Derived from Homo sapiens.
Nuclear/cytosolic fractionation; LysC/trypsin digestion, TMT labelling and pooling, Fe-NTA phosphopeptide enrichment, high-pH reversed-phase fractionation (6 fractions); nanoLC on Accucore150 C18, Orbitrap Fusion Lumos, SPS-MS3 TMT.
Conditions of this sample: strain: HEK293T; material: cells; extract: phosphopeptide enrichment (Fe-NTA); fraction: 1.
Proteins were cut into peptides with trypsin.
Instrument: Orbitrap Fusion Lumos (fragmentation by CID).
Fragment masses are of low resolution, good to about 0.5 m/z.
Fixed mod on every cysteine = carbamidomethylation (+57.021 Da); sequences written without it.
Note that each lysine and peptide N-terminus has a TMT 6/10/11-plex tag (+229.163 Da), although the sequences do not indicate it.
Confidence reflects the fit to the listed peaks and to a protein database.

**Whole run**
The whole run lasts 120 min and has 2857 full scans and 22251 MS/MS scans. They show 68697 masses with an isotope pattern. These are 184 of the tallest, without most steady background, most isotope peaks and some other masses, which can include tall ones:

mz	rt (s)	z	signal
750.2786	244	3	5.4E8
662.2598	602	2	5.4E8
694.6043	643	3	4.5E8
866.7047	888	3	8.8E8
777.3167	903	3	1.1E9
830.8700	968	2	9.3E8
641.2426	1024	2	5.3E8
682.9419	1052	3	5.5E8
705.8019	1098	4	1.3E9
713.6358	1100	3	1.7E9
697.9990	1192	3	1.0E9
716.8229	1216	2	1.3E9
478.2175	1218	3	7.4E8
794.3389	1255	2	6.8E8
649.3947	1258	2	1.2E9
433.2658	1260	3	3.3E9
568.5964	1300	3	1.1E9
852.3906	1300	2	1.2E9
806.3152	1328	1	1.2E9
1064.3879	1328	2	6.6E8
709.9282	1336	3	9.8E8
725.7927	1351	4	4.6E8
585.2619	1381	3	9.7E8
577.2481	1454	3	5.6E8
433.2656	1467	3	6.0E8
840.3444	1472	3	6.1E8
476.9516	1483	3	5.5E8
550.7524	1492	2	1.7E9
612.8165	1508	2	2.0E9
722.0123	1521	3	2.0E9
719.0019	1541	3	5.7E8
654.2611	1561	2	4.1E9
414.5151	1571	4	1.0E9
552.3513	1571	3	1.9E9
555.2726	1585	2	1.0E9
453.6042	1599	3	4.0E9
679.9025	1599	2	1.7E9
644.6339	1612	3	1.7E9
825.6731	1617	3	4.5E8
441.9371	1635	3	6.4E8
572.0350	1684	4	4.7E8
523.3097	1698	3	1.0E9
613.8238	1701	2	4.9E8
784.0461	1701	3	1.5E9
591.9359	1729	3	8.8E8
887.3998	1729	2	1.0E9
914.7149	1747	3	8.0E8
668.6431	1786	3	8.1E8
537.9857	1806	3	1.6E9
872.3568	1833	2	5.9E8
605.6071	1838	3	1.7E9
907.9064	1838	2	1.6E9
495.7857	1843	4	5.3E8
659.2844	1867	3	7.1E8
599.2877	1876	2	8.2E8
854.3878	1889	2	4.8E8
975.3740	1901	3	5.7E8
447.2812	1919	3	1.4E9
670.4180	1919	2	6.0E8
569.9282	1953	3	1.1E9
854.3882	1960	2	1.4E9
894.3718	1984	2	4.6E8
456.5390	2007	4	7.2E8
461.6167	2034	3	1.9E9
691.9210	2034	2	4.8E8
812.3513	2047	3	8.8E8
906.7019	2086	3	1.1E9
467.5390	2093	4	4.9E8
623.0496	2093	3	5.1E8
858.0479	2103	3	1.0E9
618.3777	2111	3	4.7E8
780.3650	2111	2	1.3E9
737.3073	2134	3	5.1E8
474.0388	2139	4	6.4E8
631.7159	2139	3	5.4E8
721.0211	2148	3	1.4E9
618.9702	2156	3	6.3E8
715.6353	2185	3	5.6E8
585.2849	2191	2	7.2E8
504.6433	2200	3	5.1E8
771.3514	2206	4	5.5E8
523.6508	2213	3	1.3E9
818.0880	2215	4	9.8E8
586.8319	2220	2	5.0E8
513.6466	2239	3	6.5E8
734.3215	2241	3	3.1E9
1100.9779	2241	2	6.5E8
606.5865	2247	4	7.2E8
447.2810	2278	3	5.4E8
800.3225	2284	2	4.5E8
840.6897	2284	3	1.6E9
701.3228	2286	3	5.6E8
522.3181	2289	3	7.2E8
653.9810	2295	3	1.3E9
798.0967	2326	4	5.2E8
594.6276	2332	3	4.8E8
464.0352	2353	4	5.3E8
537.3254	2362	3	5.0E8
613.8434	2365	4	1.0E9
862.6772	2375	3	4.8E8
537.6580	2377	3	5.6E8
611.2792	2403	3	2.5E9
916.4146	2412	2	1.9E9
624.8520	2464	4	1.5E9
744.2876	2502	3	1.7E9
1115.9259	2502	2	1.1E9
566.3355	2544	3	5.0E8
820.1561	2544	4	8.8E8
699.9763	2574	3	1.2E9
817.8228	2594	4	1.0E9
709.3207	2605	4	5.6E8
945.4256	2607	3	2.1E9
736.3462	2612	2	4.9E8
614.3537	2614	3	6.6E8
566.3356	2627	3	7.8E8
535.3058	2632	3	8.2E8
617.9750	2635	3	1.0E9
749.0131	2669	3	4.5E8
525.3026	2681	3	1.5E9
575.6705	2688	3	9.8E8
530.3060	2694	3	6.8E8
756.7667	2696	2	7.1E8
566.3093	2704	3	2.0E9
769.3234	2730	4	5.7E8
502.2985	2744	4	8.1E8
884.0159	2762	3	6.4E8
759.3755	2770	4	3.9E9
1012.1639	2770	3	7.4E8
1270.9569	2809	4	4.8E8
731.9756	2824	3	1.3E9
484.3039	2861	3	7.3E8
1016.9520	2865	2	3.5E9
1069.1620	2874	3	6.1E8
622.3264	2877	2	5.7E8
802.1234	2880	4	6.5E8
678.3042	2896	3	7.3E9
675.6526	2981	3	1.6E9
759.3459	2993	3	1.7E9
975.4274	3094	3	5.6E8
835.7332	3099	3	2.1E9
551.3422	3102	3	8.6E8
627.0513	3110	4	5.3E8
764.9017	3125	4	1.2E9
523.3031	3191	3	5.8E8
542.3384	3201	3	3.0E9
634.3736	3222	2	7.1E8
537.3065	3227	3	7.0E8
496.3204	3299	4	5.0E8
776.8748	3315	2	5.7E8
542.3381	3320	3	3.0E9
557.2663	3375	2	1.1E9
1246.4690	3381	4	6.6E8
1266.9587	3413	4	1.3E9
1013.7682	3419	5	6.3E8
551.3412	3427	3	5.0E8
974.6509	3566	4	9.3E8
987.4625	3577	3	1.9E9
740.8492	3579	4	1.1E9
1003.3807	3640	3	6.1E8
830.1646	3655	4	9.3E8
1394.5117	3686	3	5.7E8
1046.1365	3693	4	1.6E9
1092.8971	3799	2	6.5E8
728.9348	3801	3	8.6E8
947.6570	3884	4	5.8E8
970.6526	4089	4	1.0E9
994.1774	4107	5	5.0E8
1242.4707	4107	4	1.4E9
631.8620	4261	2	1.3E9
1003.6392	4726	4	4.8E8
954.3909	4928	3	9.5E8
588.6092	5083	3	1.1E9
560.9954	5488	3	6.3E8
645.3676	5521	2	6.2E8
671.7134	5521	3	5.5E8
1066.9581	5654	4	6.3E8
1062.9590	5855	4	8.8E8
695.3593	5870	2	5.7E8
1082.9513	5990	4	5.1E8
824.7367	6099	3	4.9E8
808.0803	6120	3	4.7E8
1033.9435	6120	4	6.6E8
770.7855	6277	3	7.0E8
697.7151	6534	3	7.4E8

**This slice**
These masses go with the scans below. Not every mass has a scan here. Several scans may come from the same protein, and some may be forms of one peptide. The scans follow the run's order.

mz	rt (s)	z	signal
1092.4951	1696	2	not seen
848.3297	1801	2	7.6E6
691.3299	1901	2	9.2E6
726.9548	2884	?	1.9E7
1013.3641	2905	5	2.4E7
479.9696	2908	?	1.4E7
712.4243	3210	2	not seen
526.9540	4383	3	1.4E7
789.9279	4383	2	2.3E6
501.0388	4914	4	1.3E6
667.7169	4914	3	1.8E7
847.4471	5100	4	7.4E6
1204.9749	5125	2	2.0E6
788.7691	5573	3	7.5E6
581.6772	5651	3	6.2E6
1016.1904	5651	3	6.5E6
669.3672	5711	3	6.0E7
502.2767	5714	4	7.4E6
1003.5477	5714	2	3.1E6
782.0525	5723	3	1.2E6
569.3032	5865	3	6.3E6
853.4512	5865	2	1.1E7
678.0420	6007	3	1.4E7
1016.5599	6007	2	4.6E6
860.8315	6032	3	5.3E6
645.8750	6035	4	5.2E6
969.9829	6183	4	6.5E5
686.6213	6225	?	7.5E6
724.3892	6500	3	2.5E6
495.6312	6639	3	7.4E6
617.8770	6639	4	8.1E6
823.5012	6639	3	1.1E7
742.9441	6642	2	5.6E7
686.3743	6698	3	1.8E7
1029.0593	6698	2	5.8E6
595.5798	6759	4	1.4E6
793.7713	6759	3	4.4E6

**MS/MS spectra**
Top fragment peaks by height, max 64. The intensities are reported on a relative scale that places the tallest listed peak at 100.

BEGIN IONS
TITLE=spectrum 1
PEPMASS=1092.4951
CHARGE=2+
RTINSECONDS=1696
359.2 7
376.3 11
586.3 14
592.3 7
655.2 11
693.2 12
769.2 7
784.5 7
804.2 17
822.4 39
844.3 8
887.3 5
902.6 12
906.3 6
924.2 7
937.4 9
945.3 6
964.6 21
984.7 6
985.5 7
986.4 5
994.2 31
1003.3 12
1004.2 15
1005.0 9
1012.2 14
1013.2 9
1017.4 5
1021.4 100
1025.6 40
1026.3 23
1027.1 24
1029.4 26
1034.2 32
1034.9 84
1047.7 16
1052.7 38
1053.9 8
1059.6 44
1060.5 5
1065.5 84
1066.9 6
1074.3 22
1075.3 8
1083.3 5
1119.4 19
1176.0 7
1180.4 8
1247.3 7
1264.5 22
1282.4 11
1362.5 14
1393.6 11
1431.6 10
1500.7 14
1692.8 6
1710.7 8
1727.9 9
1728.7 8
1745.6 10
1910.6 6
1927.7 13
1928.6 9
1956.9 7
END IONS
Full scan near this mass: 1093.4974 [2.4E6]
Ions assigned: 376.3 y1, 586.3 b3, 592.3 y3, 655.2 b4-98, 693.2 y4, 822.4 y5, 906.3 b6-98, 937.4 y6, 1004.2 b6, 1021.4 b7-98, 1065.5 y8, 1083.3 parent-18^2, 1119.4 b7, 1180.4 y9, 1264.5 b10-98, 1362.5 b10, 1393.6 b11-98, 1431.6 y11, 1500.7 y12-98, 1710.7 b14-98, 1727.9 y14-98, 1728.7 y14-98+i
Ranking:
1. ELNS(ph)NHDGADETSEK	99%

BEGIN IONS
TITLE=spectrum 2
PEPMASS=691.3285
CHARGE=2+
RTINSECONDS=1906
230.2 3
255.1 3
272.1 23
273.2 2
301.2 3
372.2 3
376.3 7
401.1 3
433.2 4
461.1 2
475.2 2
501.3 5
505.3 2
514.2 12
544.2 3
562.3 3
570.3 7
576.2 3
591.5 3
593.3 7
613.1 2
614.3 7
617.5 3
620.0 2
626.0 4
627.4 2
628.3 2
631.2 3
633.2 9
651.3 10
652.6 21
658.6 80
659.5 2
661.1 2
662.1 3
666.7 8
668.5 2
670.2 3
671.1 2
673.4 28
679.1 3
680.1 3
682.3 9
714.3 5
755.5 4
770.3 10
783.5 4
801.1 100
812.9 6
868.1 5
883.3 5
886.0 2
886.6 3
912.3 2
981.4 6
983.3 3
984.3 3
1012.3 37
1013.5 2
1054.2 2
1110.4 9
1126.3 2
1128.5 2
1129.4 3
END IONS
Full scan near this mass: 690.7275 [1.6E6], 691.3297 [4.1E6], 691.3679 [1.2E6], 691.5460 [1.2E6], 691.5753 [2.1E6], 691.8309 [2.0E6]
Ions assigned: 255.1 y2-17, 272.1 y2, 301.2 b1, 372.2 b2, 401.1 y3, 501.3 b3, 514.2 y4, 570.3 b4-98, 682.3 parent-18^2, 714.3 y6, 770.3 b6-98, 783.5 y7-98, 883.3 b7-98, 912.3 y8-98, 981.4 b7, 1012.3 b8-98, 1013.5 b8-98+i, 1110.4 b8
Ranking:
1. AAES(ph)AEIEPR	99%

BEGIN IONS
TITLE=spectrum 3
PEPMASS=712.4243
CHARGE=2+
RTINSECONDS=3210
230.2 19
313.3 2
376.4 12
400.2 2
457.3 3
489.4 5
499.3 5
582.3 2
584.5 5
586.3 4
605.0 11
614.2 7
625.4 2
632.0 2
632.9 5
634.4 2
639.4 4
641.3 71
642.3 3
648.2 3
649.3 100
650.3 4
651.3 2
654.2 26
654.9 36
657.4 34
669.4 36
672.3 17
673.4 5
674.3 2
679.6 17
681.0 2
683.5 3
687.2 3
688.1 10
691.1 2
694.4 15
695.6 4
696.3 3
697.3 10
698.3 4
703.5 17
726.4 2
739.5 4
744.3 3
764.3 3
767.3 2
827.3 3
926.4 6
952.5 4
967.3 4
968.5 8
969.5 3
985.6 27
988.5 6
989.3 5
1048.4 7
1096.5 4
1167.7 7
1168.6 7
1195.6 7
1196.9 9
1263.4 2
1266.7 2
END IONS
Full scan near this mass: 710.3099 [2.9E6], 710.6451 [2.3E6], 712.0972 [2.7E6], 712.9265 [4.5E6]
Ions assigned: 376.4 y1, 489.4 y2, 499.3 b2, 582.3 b3-98, 639.4 y4-18, 657.4 y4, 669.4 b4-98, 703.5 parent-18^2, 726.4 y5-18, 767.3 b4, 827.3 y6-98, 1048.4 b7
Ranking:
1. LRT(ph)SPALK	75%

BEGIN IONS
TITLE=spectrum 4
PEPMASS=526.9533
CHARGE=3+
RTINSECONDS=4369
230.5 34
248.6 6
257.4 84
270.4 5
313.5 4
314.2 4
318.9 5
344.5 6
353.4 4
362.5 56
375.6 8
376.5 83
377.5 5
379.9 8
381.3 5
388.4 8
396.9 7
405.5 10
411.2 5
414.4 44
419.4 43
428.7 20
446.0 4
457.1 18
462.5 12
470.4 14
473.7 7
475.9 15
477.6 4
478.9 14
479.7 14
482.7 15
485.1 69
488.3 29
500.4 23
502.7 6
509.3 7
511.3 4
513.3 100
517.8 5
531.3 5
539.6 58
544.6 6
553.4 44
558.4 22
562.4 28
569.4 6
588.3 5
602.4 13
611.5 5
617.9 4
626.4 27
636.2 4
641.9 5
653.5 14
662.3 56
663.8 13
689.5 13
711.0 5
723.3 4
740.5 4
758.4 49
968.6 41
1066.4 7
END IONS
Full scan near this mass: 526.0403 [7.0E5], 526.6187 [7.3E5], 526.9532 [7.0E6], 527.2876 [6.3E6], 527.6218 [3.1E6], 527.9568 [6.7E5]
Ions assigned: 257.4 y2^2, 362.5 y4^2, 376.5 y1, 377.5 y1+i, 379.9 b5-98^2, 396.9 y5-98^2, 428.7 b5^2 or b6-98^2, 446.0 y5^2, 457.1 b2, 462.5 y6-98^2, 485.1 b7-98^2, 511.3 y6^2, 513.3 y2, 553.4 b8-98^2, 558.4 b3, 569.4 y8-98^2, 602.4 b8^2, 626.4 y3, 689.5 b4, 723.3 y4, 758.4 b5-98, 968.6 b7-98, 1066.4 b7
Ranking:
1. NLTMS(ph)PLHK	99%

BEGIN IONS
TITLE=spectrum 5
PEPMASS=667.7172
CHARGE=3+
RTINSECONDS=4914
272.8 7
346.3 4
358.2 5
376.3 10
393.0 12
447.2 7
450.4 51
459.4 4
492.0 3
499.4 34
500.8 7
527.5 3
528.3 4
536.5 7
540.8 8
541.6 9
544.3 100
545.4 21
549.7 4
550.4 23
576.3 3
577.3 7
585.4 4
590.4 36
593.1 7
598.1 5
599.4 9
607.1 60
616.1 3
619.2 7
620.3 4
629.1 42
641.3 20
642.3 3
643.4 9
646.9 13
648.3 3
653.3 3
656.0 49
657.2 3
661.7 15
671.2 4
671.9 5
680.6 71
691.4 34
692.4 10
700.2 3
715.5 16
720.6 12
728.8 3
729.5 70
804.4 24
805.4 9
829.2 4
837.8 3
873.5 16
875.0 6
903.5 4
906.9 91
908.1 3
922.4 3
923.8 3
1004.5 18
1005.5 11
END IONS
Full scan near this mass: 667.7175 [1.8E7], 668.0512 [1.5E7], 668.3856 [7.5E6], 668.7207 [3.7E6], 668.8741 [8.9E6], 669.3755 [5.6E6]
Ions assigned: 376.3 y1, 393.0 b3-98^2, 447.2 y2, 450.4 b4-98^2, 499.4 b4^2, 500.8 b5-98^2, 540.8 b5-18^2, 544.3 y3, 545.4 y3+i, 590.4 b6-18^2, 599.4 b6^2, 607.1 b7-98^2, 646.9 b7-18^2, 656.0 b7^2, 661.7 parent-18^3, 680.6 b8-98^2, 691.4 y4, 692.4 y4+i, 715.5 b2, 720.6 b8-18^2, 729.5 b8^2, 804.4 y5, 805.4 y5+i, 903.5 y6, 1004.5 y7, 1005.5 y7+i
Ranking:
1. QKS(ph)DTVLFPAK	95%

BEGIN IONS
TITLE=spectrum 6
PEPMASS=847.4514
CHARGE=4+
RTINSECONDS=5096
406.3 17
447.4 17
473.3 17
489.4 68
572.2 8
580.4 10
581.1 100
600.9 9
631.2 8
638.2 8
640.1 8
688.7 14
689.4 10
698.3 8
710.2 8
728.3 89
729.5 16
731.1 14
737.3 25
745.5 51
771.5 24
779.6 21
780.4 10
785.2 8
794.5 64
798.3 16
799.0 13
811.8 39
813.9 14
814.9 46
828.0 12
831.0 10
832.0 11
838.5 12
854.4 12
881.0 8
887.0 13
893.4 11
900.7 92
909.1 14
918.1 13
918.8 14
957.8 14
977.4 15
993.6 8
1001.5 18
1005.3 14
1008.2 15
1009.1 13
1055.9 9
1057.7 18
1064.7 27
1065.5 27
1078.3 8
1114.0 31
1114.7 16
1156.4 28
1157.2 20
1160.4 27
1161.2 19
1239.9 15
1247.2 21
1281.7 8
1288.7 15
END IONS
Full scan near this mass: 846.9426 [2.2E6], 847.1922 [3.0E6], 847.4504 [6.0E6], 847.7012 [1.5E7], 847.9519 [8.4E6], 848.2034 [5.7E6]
Ions assigned: 406.3 b5^2, 473.3 y2, 489.4 b7-98^2, 581.1 y9^2 or b9-98^2, 600.9 y15^3, 631.2 y4, 698.3 b4, 728.3 y5, 729.5 y5+i, 745.5 b12-98^2, 893.4 b14^2, 900.7 y15^2, 909.1 b15-98^2, 957.8 b15^2, 993.6 b16^2, 1057.7 b17^2, 1064.7 y18^2, 1114.0 b18^2, 1156.4 y20^2, 1160.4 y9, 1161.2 y9+i, 1239.9 y21^2 or y22-98^2, 1288.7 y22^2
Ranking:
1. RPSQLPS(ph)PSSQLPTEAQLPPTHPGTPK	90%
2. RPSQLPSPSS(ph)QLPTEAQLPPTHPGTPK	5%
The doubt is over which residue is modified.

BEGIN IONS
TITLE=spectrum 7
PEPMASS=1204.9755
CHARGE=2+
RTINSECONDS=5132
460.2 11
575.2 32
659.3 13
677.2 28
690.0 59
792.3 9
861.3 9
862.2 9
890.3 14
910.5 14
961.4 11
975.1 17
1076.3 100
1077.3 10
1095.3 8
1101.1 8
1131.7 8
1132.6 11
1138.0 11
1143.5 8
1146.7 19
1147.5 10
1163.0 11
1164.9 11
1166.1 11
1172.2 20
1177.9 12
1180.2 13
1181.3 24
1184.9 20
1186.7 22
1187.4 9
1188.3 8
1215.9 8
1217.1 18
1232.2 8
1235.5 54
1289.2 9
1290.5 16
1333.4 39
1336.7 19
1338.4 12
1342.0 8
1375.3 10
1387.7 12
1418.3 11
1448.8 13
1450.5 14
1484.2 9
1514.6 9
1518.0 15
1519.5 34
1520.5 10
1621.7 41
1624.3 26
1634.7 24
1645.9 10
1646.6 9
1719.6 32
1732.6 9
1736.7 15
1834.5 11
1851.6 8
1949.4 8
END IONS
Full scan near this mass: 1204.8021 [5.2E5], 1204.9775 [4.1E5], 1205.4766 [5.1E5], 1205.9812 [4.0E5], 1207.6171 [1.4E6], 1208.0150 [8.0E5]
Ions assigned: 460.2 b2, 575.2 b3, 677.2 y5, 690.0 b4, 792.3 y6, 861.3 y7-98, 862.2 a6, 890.3 b6, 961.4 b7, 975.1 y8-98 or y16^2, 1076.3 b8, 1077.3 b8+i, 1235.5 y10-98, 1333.4 y10, 1450.5 b11, 1519.5 y12, 1520.5 y12+i, 1621.7 y14-98, 1634.7 b13-98, 1719.6 y14, 1732.6 b13, 1736.7 y15-98, 1834.5 y15, 1851.6 y16-98
Ranking:
1. DDDDSIADFLNS(ph)DEEEDR	99%

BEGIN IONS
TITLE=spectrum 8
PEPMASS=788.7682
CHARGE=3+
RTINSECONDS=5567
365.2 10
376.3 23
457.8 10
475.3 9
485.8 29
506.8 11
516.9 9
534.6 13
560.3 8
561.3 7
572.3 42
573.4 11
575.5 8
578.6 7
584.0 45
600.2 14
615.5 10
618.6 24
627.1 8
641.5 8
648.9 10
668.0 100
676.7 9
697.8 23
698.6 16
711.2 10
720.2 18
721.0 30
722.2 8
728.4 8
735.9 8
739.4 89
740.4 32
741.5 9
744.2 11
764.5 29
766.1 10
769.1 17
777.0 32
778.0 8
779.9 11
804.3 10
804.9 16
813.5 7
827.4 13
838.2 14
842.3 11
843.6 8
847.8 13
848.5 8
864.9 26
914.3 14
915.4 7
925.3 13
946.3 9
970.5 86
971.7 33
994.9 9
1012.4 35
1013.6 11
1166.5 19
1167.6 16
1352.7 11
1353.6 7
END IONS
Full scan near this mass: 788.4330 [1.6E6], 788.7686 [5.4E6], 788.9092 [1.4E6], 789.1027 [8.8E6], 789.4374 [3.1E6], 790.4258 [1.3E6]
Ions assigned: 376.3 y1, 457.8 y7-98^2, 475.3 y2, 506.8 y7^2, 572.3 y3, 573.4 y3+i, 584.0 b9^2, 600.2 y9^2 or y10-98^2, 648.9 y11-98^2, 668.0 b11-18^2, 676.7 b11^2, 697.8 y11^2, 720.2 b12^2, 728.4 b5, 739.4 y4, 740.4 y4+i, 813.5 b14^2, 827.4 y6-98, 842.3 b6, 925.3 y6, 970.5 b7, 994.9 b17^2, 1012.4 y7, 1166.5 b9, 1167.6 b9+i, 1352.7 b11, 1353.6 b11+i
Ranking:
1. SALNLNQPVSVSSVS(ph)PVK	99%

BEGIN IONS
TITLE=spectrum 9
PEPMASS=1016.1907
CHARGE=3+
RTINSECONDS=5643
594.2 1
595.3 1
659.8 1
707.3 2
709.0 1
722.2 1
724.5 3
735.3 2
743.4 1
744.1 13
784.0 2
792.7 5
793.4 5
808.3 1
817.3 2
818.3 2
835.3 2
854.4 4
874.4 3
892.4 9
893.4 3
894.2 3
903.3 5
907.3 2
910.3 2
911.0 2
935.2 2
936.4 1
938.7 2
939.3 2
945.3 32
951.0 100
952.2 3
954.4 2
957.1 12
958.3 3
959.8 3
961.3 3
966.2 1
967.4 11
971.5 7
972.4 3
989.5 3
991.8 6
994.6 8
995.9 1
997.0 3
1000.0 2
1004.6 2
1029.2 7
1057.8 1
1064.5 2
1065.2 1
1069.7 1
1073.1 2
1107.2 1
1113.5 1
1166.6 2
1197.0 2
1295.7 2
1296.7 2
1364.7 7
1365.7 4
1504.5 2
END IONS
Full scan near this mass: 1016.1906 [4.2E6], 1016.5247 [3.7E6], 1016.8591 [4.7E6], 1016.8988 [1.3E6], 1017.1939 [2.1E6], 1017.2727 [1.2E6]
Ions assigned: 724.5 y5, 744.1 y11-98^2, 874.4 y7-18, 892.4 y7, 893.4 y7+i, 945.3 b13-98^2, 994.6 b13^2, 1029.2 b14-98^2, 1364.7 b10-98, 1365.7 b10-98+i
Ranking:
1. NHLLQFALES(ph)PAKS(ph)PASSSSK	60%
2. NHLLQFALES(ph)PAKSPASSS(ph)SK	10%
3. NHLLQFALES(ph)PAKSPASS(ph)SSK	10%
4. NHLLQFALES(ph)PAKSPASSSS(ph)K	10%
The doubt is over which residue is modified.

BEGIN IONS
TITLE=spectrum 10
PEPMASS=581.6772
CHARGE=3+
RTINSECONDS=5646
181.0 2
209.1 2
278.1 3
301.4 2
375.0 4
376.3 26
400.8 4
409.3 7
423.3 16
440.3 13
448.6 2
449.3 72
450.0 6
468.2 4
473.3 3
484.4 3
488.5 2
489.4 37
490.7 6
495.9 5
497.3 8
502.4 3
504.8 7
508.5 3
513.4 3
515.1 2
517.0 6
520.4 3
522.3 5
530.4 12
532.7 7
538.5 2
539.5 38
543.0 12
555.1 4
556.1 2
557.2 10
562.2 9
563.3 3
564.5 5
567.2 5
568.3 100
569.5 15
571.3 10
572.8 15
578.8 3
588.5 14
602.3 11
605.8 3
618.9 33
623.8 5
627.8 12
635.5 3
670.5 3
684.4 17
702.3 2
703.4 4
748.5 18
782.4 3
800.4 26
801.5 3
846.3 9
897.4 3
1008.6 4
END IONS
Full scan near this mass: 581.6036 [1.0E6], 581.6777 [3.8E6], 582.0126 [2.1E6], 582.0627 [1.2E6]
Ions assigned: 376.3 y1, 423.3 b7-98^2, 440.3 y6-18^2, 449.3 y6^2, 489.4 y2, 490.7 y7-98^2, 497.3 b3, 522.3 b9-98^2, 539.5 y8-98^2 or y7^2, 562.2 b9-18^2, 568.3 b4, 571.3 b9^2, 578.8 b10-98^2, 588.5 y8^2, 602.3 y3, 618.9 b10-18^2, 623.8 y9^2, 627.8 b10^2, 635.5 b11-98^2, 684.4 b11^2, 703.4 y4, 748.5 b6-98, 800.4 y5, 801.5 y5+i, 846.3 b6
Ranking:
1. APVAPT(ph)PPTLIK	99%

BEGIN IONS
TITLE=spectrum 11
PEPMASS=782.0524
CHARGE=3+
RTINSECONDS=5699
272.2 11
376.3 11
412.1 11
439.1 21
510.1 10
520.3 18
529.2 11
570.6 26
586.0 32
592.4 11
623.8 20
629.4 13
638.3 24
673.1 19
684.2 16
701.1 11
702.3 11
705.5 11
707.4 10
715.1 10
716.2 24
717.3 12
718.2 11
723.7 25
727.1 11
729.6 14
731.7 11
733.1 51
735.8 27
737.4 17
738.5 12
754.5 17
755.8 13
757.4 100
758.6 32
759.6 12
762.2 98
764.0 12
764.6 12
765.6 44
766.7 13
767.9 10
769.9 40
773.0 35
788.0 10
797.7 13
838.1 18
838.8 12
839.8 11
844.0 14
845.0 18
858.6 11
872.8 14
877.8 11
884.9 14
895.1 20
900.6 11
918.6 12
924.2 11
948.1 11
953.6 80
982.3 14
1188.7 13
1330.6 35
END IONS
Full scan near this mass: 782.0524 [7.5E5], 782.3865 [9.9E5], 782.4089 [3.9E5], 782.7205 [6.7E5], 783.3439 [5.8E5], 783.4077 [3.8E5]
Ions assigned: 272.2 y2, 376.3 y6^2, 412.1 y4-98, 439.1 y3, 510.1 y4, 629.4 b10-18^2, 638.3 y5 or b10^2, 702.3 y14-98^2, 797.7 b14^2, 838.1 y7, 845.0 b15-18^2, 953.6 b17^2, 982.3 y9, 1188.7 b9
Ranking:
1. LQLDGSLTMSSSGSLQAS(ph)PR	95%

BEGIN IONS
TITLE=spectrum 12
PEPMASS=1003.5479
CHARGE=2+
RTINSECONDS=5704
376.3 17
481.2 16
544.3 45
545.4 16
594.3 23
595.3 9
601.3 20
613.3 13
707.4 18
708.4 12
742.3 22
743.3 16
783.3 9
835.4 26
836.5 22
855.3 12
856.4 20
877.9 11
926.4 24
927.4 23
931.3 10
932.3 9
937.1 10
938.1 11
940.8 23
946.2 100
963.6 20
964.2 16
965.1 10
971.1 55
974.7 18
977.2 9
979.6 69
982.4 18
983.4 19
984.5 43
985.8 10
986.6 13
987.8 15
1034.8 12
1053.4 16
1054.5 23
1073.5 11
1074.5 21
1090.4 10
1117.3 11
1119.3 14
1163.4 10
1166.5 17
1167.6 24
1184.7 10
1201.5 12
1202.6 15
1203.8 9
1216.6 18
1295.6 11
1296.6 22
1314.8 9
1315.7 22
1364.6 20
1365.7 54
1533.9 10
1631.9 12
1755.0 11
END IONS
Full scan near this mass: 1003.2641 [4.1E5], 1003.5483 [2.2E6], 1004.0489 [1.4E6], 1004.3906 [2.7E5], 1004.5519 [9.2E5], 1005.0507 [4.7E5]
Ions assigned: 376.3 y1, 481.2 b2, 544.3 y3, 545.4 y3+i, 594.3 b3, 595.3 b3+i, 601.3 y9-98^2, 613.3 y4-98, 707.4 b4, 742.3 y5-98, 835.4 b5, 926.4 y7-98, 982.4 b6, 1053.4 b7, 1073.5 y8-98, 1166.5 b8, 1295.6 b9, 1314.8 y10-98, 1364.6 b10-98
Ranking:
1. NHLLQFALES(ph)PAK	99%

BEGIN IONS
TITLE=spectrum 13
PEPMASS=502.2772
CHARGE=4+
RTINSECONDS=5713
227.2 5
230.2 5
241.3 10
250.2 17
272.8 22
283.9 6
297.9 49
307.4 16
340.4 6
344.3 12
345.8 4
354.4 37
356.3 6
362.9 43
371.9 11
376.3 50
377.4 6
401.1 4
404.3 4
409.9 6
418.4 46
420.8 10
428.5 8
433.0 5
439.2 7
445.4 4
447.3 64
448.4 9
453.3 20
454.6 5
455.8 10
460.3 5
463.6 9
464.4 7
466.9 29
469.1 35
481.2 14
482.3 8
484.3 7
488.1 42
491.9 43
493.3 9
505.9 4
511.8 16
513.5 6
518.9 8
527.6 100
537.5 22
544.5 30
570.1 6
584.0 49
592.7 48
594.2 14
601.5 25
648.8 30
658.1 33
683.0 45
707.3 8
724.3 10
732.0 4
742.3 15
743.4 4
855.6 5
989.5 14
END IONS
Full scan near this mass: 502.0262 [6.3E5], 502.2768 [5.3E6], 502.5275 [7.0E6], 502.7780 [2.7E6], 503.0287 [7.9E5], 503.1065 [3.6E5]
The same neutral mass as scan 12, at another charge and at about the same time. Recurring here: that scan's b2, b3, y1 and y3.
Ions assigned: 241.3 b2^2, 272.8 y3^2, 297.9 b3^2, 307.4 y4-98^2, 344.3 b1, 354.4 b4^2, 356.3 y4^2, 371.9 y5-98^2, 376.3 y1, 377.4 y1+i, 418.4 b5^2, 420.8 y5^2, 428.5 y6-98^2, 447.3 y2, 448.4 y2+i, 453.3 a2, 481.2 b2, 491.9 b6^2, 527.6 b7^2, 537.5 y8-98^2, 544.5 y3, 584.0 b8^2, 594.2 b3, 601.5 y9-98^2, 648.8 b9^2, 658.1 y10-98^2, 683.0 b10-98^2, 855.6 y6-98
Ranking:
1. NHLLQFALES(ph)PAK	99%

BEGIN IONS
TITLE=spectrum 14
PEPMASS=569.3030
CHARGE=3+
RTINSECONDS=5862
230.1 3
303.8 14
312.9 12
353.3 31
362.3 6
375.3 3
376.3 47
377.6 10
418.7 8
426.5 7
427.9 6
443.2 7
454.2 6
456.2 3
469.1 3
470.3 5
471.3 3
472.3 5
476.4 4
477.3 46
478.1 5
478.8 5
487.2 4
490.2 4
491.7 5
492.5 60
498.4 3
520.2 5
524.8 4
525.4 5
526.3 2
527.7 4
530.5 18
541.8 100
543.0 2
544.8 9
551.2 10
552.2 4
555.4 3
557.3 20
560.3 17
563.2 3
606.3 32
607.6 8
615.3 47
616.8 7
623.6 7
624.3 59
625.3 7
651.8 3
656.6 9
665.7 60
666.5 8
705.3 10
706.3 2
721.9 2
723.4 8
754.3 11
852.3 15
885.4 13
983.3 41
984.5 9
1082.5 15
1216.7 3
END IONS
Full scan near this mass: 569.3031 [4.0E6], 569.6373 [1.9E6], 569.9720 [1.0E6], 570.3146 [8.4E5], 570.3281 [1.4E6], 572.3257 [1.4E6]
Ions assigned: 312.9 y3^2, 362.3 y4^2, 376.3 y1, 377.6 b5-98^2 or b4^2, 427.9 y5^2, 443.2 b6-98^2, 477.3 y2, 478.1 y2+i, 492.5 b6^2 or b7-98^2, 541.8 b7^2, 606.3 b8-18^2 or y3-18, 615.3 b8^2, 624.3 y3, 665.7 b9^2, 723.4 y4, 852.3 b5, 885.4 b6-98, 983.3 b6, 1082.5 b7
Ranking:
1. LNES(ph)VMVFTK	99%

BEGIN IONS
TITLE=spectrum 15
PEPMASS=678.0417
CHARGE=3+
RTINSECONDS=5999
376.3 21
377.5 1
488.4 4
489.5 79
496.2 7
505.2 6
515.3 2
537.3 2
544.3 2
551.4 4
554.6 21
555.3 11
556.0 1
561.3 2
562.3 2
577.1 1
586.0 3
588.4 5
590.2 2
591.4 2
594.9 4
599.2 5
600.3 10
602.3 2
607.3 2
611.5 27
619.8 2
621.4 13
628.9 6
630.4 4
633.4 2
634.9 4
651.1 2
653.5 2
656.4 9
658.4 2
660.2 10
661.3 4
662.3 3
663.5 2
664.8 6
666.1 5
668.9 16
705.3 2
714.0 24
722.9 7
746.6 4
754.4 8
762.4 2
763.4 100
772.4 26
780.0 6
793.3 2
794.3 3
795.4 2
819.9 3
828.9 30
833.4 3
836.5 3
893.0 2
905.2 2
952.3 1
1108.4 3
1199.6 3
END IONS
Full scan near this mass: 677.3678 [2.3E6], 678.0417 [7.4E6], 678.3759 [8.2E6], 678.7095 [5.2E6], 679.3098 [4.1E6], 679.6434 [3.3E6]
Ions assigned: 376.3 y1, 377.5 y1+i, 489.5 y2, 561.3 b3-18, 588.4 y3, 594.9 b10-98^2, 599.2 y9^2, 600.3 b9^2, 630.4 b11-98^2, 714.0 b12-18^2, 722.9 b12^2, 746.6 y5, 763.4 b13-18^2, 772.4 b13^2, 780.0 b14-98^2, 828.9 b14^2, 836.5 b6, 1199.6 b9
Ranking:
1. YSVGSLS(ph)PVSASVLK	95%

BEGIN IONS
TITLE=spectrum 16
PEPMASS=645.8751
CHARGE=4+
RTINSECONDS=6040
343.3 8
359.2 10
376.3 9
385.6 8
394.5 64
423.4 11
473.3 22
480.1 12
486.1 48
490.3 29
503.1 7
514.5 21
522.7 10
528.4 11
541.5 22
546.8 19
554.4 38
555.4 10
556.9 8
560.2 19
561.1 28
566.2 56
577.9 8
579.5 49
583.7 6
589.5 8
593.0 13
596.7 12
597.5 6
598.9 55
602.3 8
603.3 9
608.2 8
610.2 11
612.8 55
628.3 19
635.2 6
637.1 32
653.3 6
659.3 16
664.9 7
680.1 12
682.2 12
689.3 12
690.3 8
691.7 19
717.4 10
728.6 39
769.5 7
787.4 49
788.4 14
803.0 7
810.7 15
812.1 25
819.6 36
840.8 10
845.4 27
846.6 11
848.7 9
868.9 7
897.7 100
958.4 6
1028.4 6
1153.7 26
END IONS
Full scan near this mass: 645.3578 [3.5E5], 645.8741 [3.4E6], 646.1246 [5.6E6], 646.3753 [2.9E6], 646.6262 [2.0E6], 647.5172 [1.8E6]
Ions assigned: 343.3 b1, 359.2 y1-17 or b4^2, 376.3 y1, 394.5 y5^2, 473.3 y2-17, 486.1 y9^3, 490.3 y2, 554.4 b3, 555.4 b3+i, 579.5 y11^3, 589.5 y12-98^3, 603.3 y3, 653.3 b9-18^2, 680.1 y8^2, 717.4 b4, 728.6 y9^2, 769.5 y5-18, 787.4 y5, 788.4 y5+i, 803.0 y10-18^2, 812.1 y10^2, 819.6 y11-98^2, 840.8 b10^2, 845.4 b5, 848.7 b11-98^2, 868.9 y11^2, 897.7 b11^2, 958.4 b6
Ranking:
1. IPNYQLS(ph)PTKLPSINK	99%

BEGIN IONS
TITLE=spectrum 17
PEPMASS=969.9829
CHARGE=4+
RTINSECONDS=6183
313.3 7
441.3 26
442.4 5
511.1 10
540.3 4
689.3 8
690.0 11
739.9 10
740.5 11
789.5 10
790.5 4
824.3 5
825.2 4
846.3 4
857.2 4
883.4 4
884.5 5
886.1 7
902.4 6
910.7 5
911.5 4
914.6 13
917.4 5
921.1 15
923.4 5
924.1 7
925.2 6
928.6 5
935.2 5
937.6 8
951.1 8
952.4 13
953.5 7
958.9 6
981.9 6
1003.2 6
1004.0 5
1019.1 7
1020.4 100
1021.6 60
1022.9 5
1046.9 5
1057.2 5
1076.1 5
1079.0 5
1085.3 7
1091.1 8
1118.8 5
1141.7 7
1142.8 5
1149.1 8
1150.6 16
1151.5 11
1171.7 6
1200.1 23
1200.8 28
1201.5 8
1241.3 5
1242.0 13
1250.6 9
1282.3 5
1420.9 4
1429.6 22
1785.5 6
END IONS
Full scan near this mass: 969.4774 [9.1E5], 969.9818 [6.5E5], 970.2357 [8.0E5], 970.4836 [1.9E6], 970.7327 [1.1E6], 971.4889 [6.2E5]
Ions assigned: 511.1 y8^2, 739.9 y10^2, 789.5 y11^2, 824.3 y6, 910.7 y13^2, 923.4 y7, 1020.4 y8, 1046.9 y16^2, 1141.7 b19-18^2, 1150.6 b19^2, 1200.1 b20^2, 1242.0 b21-18^2 or b21-17^2, 1250.6 b21^2, 1429.6 b22^2
Ranking:
1. FFTTGSDSESESS(ph)LSGEELVTKPVGGNYGK	20%
2. FFTTGSDSESES(ph)SLSGEELVTKPVGGNYGK	20%
3. FFTTGSDSES(ph)ESSLSGEELVTKPVGGNYGK	20%
4. FFTTGSDSESESSLS(ph)GEELVTKPVGGNYGK	10%
The doubt is over which residue is modified.

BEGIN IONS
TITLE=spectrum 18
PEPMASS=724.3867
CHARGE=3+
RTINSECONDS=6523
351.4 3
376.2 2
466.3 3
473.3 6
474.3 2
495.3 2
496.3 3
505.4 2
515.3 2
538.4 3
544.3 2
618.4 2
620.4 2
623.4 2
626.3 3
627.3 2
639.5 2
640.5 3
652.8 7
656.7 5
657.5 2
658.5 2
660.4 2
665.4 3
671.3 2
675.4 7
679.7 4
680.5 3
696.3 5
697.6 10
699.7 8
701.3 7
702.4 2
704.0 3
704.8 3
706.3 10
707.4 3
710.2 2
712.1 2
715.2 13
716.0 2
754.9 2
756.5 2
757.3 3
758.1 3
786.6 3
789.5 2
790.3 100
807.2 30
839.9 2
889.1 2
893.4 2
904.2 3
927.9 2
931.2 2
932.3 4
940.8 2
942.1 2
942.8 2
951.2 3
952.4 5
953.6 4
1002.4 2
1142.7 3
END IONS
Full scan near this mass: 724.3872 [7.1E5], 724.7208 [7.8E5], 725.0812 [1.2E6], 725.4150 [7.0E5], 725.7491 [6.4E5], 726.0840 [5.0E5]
Ions assigned: 466.3 y8-98^2, 697.6 y6-98, 932.3 y7
Ranking:
1. LLFISEPIPHPS(ph)NELR	50%
2. LLFIS(ph)EPIPHPSNELR	15%
The doubt is over which residue is modified.

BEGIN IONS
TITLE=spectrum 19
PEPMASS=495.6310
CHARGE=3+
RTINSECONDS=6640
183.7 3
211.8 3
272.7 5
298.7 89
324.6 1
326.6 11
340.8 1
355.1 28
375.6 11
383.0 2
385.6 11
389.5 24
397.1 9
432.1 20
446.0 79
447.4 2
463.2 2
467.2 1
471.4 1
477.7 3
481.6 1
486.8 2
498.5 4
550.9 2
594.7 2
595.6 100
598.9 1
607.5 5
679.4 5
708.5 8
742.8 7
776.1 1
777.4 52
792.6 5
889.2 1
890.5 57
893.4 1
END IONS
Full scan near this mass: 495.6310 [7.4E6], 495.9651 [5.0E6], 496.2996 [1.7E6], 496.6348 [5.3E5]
Ions assigned: 298.7 y5^2, 355.1 y6^2, 389.5 b5^2, 397.1 b6-98^2, 446.0 b6^2, 463.2 parent-98^3, 498.5 y4, 595.6 y5, 679.4 b5-98, 708.5 y6, 777.4 b5, 792.6 b6-98, 890.5 b6
Ranking:
1. ALS(ph)PVIPLIPR	90%

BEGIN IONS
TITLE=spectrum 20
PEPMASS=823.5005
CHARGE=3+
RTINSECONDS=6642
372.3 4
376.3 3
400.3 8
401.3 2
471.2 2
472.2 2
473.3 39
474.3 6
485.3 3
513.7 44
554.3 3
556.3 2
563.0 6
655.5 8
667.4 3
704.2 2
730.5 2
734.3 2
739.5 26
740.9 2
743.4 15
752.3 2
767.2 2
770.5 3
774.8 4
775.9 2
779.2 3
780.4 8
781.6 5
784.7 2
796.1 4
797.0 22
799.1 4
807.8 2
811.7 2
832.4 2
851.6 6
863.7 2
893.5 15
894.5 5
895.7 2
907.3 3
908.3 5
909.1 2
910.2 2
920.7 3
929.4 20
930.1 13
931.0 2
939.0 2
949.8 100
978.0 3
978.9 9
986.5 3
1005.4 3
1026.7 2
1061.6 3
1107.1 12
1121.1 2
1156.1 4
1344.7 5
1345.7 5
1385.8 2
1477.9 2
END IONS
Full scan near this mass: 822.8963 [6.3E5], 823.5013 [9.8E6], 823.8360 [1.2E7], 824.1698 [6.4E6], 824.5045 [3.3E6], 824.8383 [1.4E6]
Ions assigned: 372.3 a2, 376.3 y1, 400.3 b2, 401.3 b2+i, 473.3 y2, 474.3 y2+i, 485.3 a3, 513.7 y5-98^2, 556.3 y3-98, 563.0 y5^2, 655.5 y8-98^2, 667.4 b5, 739.5 y10-98^2, 780.4 b6, 796.1 y11-98^2, 851.6 b13^2, 893.5 b7, 894.5 b7+i, 908.3 b14^2, 929.4 y14-98^2, 930.1 y13^2, 949.8 b15-98^2, 978.9 y14^2, 1026.7 y5-98, 1061.6 b9, 1344.7 b12, 1345.7 b12+i, 1477.9 y10-98
Ranking:
1. GLLPGLLPAPADKLT(ph)PK	99%

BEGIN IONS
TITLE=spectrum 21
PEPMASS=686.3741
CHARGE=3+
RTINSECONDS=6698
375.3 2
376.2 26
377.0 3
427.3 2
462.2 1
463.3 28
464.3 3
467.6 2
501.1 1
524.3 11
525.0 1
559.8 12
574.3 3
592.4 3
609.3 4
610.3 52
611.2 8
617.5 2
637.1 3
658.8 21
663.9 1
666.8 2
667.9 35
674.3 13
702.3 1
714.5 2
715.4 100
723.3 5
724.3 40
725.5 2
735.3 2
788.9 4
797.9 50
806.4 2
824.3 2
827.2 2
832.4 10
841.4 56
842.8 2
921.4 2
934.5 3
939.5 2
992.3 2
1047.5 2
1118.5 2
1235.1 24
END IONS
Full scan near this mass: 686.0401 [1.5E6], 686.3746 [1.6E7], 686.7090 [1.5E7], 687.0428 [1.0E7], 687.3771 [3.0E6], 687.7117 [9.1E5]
Ions assigned: 376.2 y1, 377.0 y1+i, 463.3 y2, 464.3 y2+i, 524.3 b8^2, 559.8 b9^2, 592.4 y3-18, 610.3 y3, 611.2 y3+i, 658.8 b11-18^2, 667.9 b11^2, 715.4 b12-18^2, 723.3 y4, 724.3 b12^2, 735.3 b5, 788.9 b13-18^2, 797.9 b13^2, 832.4 b14-18^2, 841.4 b14^2, 921.4 y6-18, 934.5 b7, 939.5 y6, 1047.5 b8, 1118.5 b9
Ranking:
1. VS(ph)PAAAQLADTLFSK	99%

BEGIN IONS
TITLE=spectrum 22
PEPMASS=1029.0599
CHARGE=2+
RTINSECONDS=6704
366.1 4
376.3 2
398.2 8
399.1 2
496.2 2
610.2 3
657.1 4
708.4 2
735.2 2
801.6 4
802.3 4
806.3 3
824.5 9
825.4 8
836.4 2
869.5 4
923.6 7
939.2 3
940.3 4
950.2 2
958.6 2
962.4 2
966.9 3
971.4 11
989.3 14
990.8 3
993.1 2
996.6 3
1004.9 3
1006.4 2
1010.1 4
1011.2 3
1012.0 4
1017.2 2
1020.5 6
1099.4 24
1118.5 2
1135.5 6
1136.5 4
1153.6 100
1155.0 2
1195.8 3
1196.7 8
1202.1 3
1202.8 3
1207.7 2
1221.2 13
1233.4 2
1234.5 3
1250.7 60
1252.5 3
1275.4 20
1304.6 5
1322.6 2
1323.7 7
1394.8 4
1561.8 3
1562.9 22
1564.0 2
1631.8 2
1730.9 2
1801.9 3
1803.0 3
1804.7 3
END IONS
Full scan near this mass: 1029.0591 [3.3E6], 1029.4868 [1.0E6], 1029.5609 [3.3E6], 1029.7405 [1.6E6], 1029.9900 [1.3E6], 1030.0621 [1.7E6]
The same neutral mass as scan 21, in a different charge state and at about the same time. Shared peaks include scan 21's b5, b9, y1 and y3.
Ions assigned: 376.3 y1, 398.2 b2-98, 399.1 b2-98+i, 496.2 b2, 610.2 y3, 708.4 b6-98, 735.2 b5, 806.3 b6, 824.5 y5, 836.4 b7-98, 1118.5 b9, 1135.5 b10-98, 1136.5 b10-98+i, 1304.6 y10-18, 1322.6 y10, 1561.8 y13
Ranking:
1. VS(ph)PAAAQLADTLFSK	90%

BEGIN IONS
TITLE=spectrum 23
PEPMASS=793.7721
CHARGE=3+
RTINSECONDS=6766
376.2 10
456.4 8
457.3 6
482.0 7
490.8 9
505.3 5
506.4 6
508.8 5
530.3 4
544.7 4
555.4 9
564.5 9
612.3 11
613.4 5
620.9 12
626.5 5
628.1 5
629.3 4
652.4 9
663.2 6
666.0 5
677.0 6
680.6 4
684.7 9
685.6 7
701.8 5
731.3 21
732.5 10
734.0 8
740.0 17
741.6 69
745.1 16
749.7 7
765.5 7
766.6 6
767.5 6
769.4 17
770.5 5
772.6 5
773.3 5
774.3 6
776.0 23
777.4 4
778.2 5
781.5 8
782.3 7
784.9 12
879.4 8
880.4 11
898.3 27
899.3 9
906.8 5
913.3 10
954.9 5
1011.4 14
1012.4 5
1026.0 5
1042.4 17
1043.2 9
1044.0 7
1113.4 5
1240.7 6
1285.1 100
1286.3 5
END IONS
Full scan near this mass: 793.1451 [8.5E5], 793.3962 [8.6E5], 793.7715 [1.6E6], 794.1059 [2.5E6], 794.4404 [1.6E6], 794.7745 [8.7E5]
Ions assigned: 376.2 y1, 490.8 b7^2, 505.3 y2, 555.4 b8-18^2, 564.5 b8^2, 612.3 b9-18^2 or b9-17^2, 620.9 b9^2, 652.4 b4, 684.7 b10^2, 701.8 y10-98^2, 731.3 y4, 741.6 b11^2, 765.5 b5, 776.0 b12-98^2, 880.4 y5-18, 898.3 y5, 899.3 y5+i, 913.3 y6-98 or y14-98^2, 1011.4 y6, 1012.4 y6+i, 1240.7 b9
Ranking:
1. LLPVINTM(ox)LQLS(ph)PEEK	99%

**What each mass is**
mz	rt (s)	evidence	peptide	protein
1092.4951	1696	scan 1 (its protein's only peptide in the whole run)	ELNS(ph)NHDGADETSEK	SET (rests on one peptide)
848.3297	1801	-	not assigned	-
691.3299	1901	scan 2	AAES(ph)AEIEPR	RAD18
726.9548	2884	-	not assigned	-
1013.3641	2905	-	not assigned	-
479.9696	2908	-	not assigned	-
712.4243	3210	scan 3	LRT(ph)SPALK (uncertain)	CEP170, if the peptide is right
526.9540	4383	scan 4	NLTMS(ph)PLHK	KMT2D
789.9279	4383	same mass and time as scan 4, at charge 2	NLTMS(ph)PLHK	KMT2D
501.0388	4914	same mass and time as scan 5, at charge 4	QKS(ph)DTVLFPAK	DBF4
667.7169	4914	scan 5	QKS(ph)DTVLFPAK	DBF4
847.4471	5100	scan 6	RPSQLPS(ph)PSSQLPTEAQLPPTHPGTPK (site uncertain)	KMT2D
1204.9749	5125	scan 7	DDDDSIADFLNS(ph)DEEEDR	ZNHIT3
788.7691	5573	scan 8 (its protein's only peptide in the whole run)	SALNLNQPVSVSSVS(ph)PVK	GAS2L3 (rests on one peptide)
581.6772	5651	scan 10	APVAPT(ph)PPTLIK	KMT2D
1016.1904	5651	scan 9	NHLLQFALES(ph)PAKS(ph)PASSSSK (site uncertain)	RAD18
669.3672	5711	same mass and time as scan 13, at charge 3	NHLLQFALES(ph)PAK	RAD18
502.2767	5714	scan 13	NHLLQFALES(ph)PAK	RAD18
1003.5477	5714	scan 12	NHLLQFALES(ph)PAK	RAD18
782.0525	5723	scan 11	LQLDGSLTMSSSGSLQAS(ph)PR	EDC4
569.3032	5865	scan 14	LNES(ph)VMVFTK	RAD18
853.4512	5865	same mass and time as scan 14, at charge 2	LNES(ph)VMVFTK	RAD18
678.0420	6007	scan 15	YSVGSLS(ph)PVSASVLK	DBF4
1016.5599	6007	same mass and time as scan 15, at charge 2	YSVGSLS(ph)PVSASVLK	DBF4
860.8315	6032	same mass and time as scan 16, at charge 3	IPNYQLS(ph)PTKLPSINK	NBN
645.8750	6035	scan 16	IPNYQLS(ph)PTKLPSINK	NBN
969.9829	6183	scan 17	FFTTGSDSESESS(ph)LSGEELVTKPVGGNYGK (only a guess)	EIF3CL (or a close relative), if the peptide is right
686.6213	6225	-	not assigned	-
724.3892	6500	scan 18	LLFISEPIPHPS(ph)NELR (uncertain)	DBF4, if the peptide is right
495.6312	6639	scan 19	ALS(ph)PVIPLIPR	KMT2D
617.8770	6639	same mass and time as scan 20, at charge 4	GLLPGLLPAPADKLT(ph)PK	EDC4
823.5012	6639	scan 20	GLLPGLLPAPADKLT(ph)PK	EDC4
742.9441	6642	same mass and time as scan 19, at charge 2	ALS(ph)PVIPLIPR	KMT2D
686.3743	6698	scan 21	VS(ph)PAAAQLADTLFSK	KMT2D
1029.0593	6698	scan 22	VS(ph)PAAAQLADTLFSK	KMT2D
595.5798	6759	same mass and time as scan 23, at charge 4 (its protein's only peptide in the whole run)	LLPVINTM(ox)LQLS(ph)PEEK	RGPD4 (or a close relative) (rests on one peptide)
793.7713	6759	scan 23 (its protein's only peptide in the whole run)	LLPVINTM(ox)LQLS(ph)PEEK	RGPD4 (or a close relative) (rests on one peptide)

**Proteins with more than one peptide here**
- Scans 2, 9, 12, 13 and 14: 4 peptides of E3 ubiquitin-protein ligase RAD18 (RAD18, Q9NS91). These scans cover residues 90-110, 319-328 and 480-489 of its 495 residues.
- Scans 4, 6, 10, 19, 21 and 22: 5 peptides of Histone-lysine N-methyltransferase 2D (KMT2D, O14686). These scans cover residues 1190-1201, 1602-1610, 4319-4345, 4358-4372 and 4736-4746 of its 5537 residues.
- Scans 5 and 15: 2 peptides of Protein DBF4 homolog A (DBF4, Q9UBU7). These scans cover residues 353-367 and 506-516 of its 674 residues. Scan 18 may belong here too.
- Scans 11 and 20: 2 peptides of Enhancer of mRNA-decapping protein 4 (EDC4, Q6P2E9). These scans cover residues 659-695 of its 1401 residues.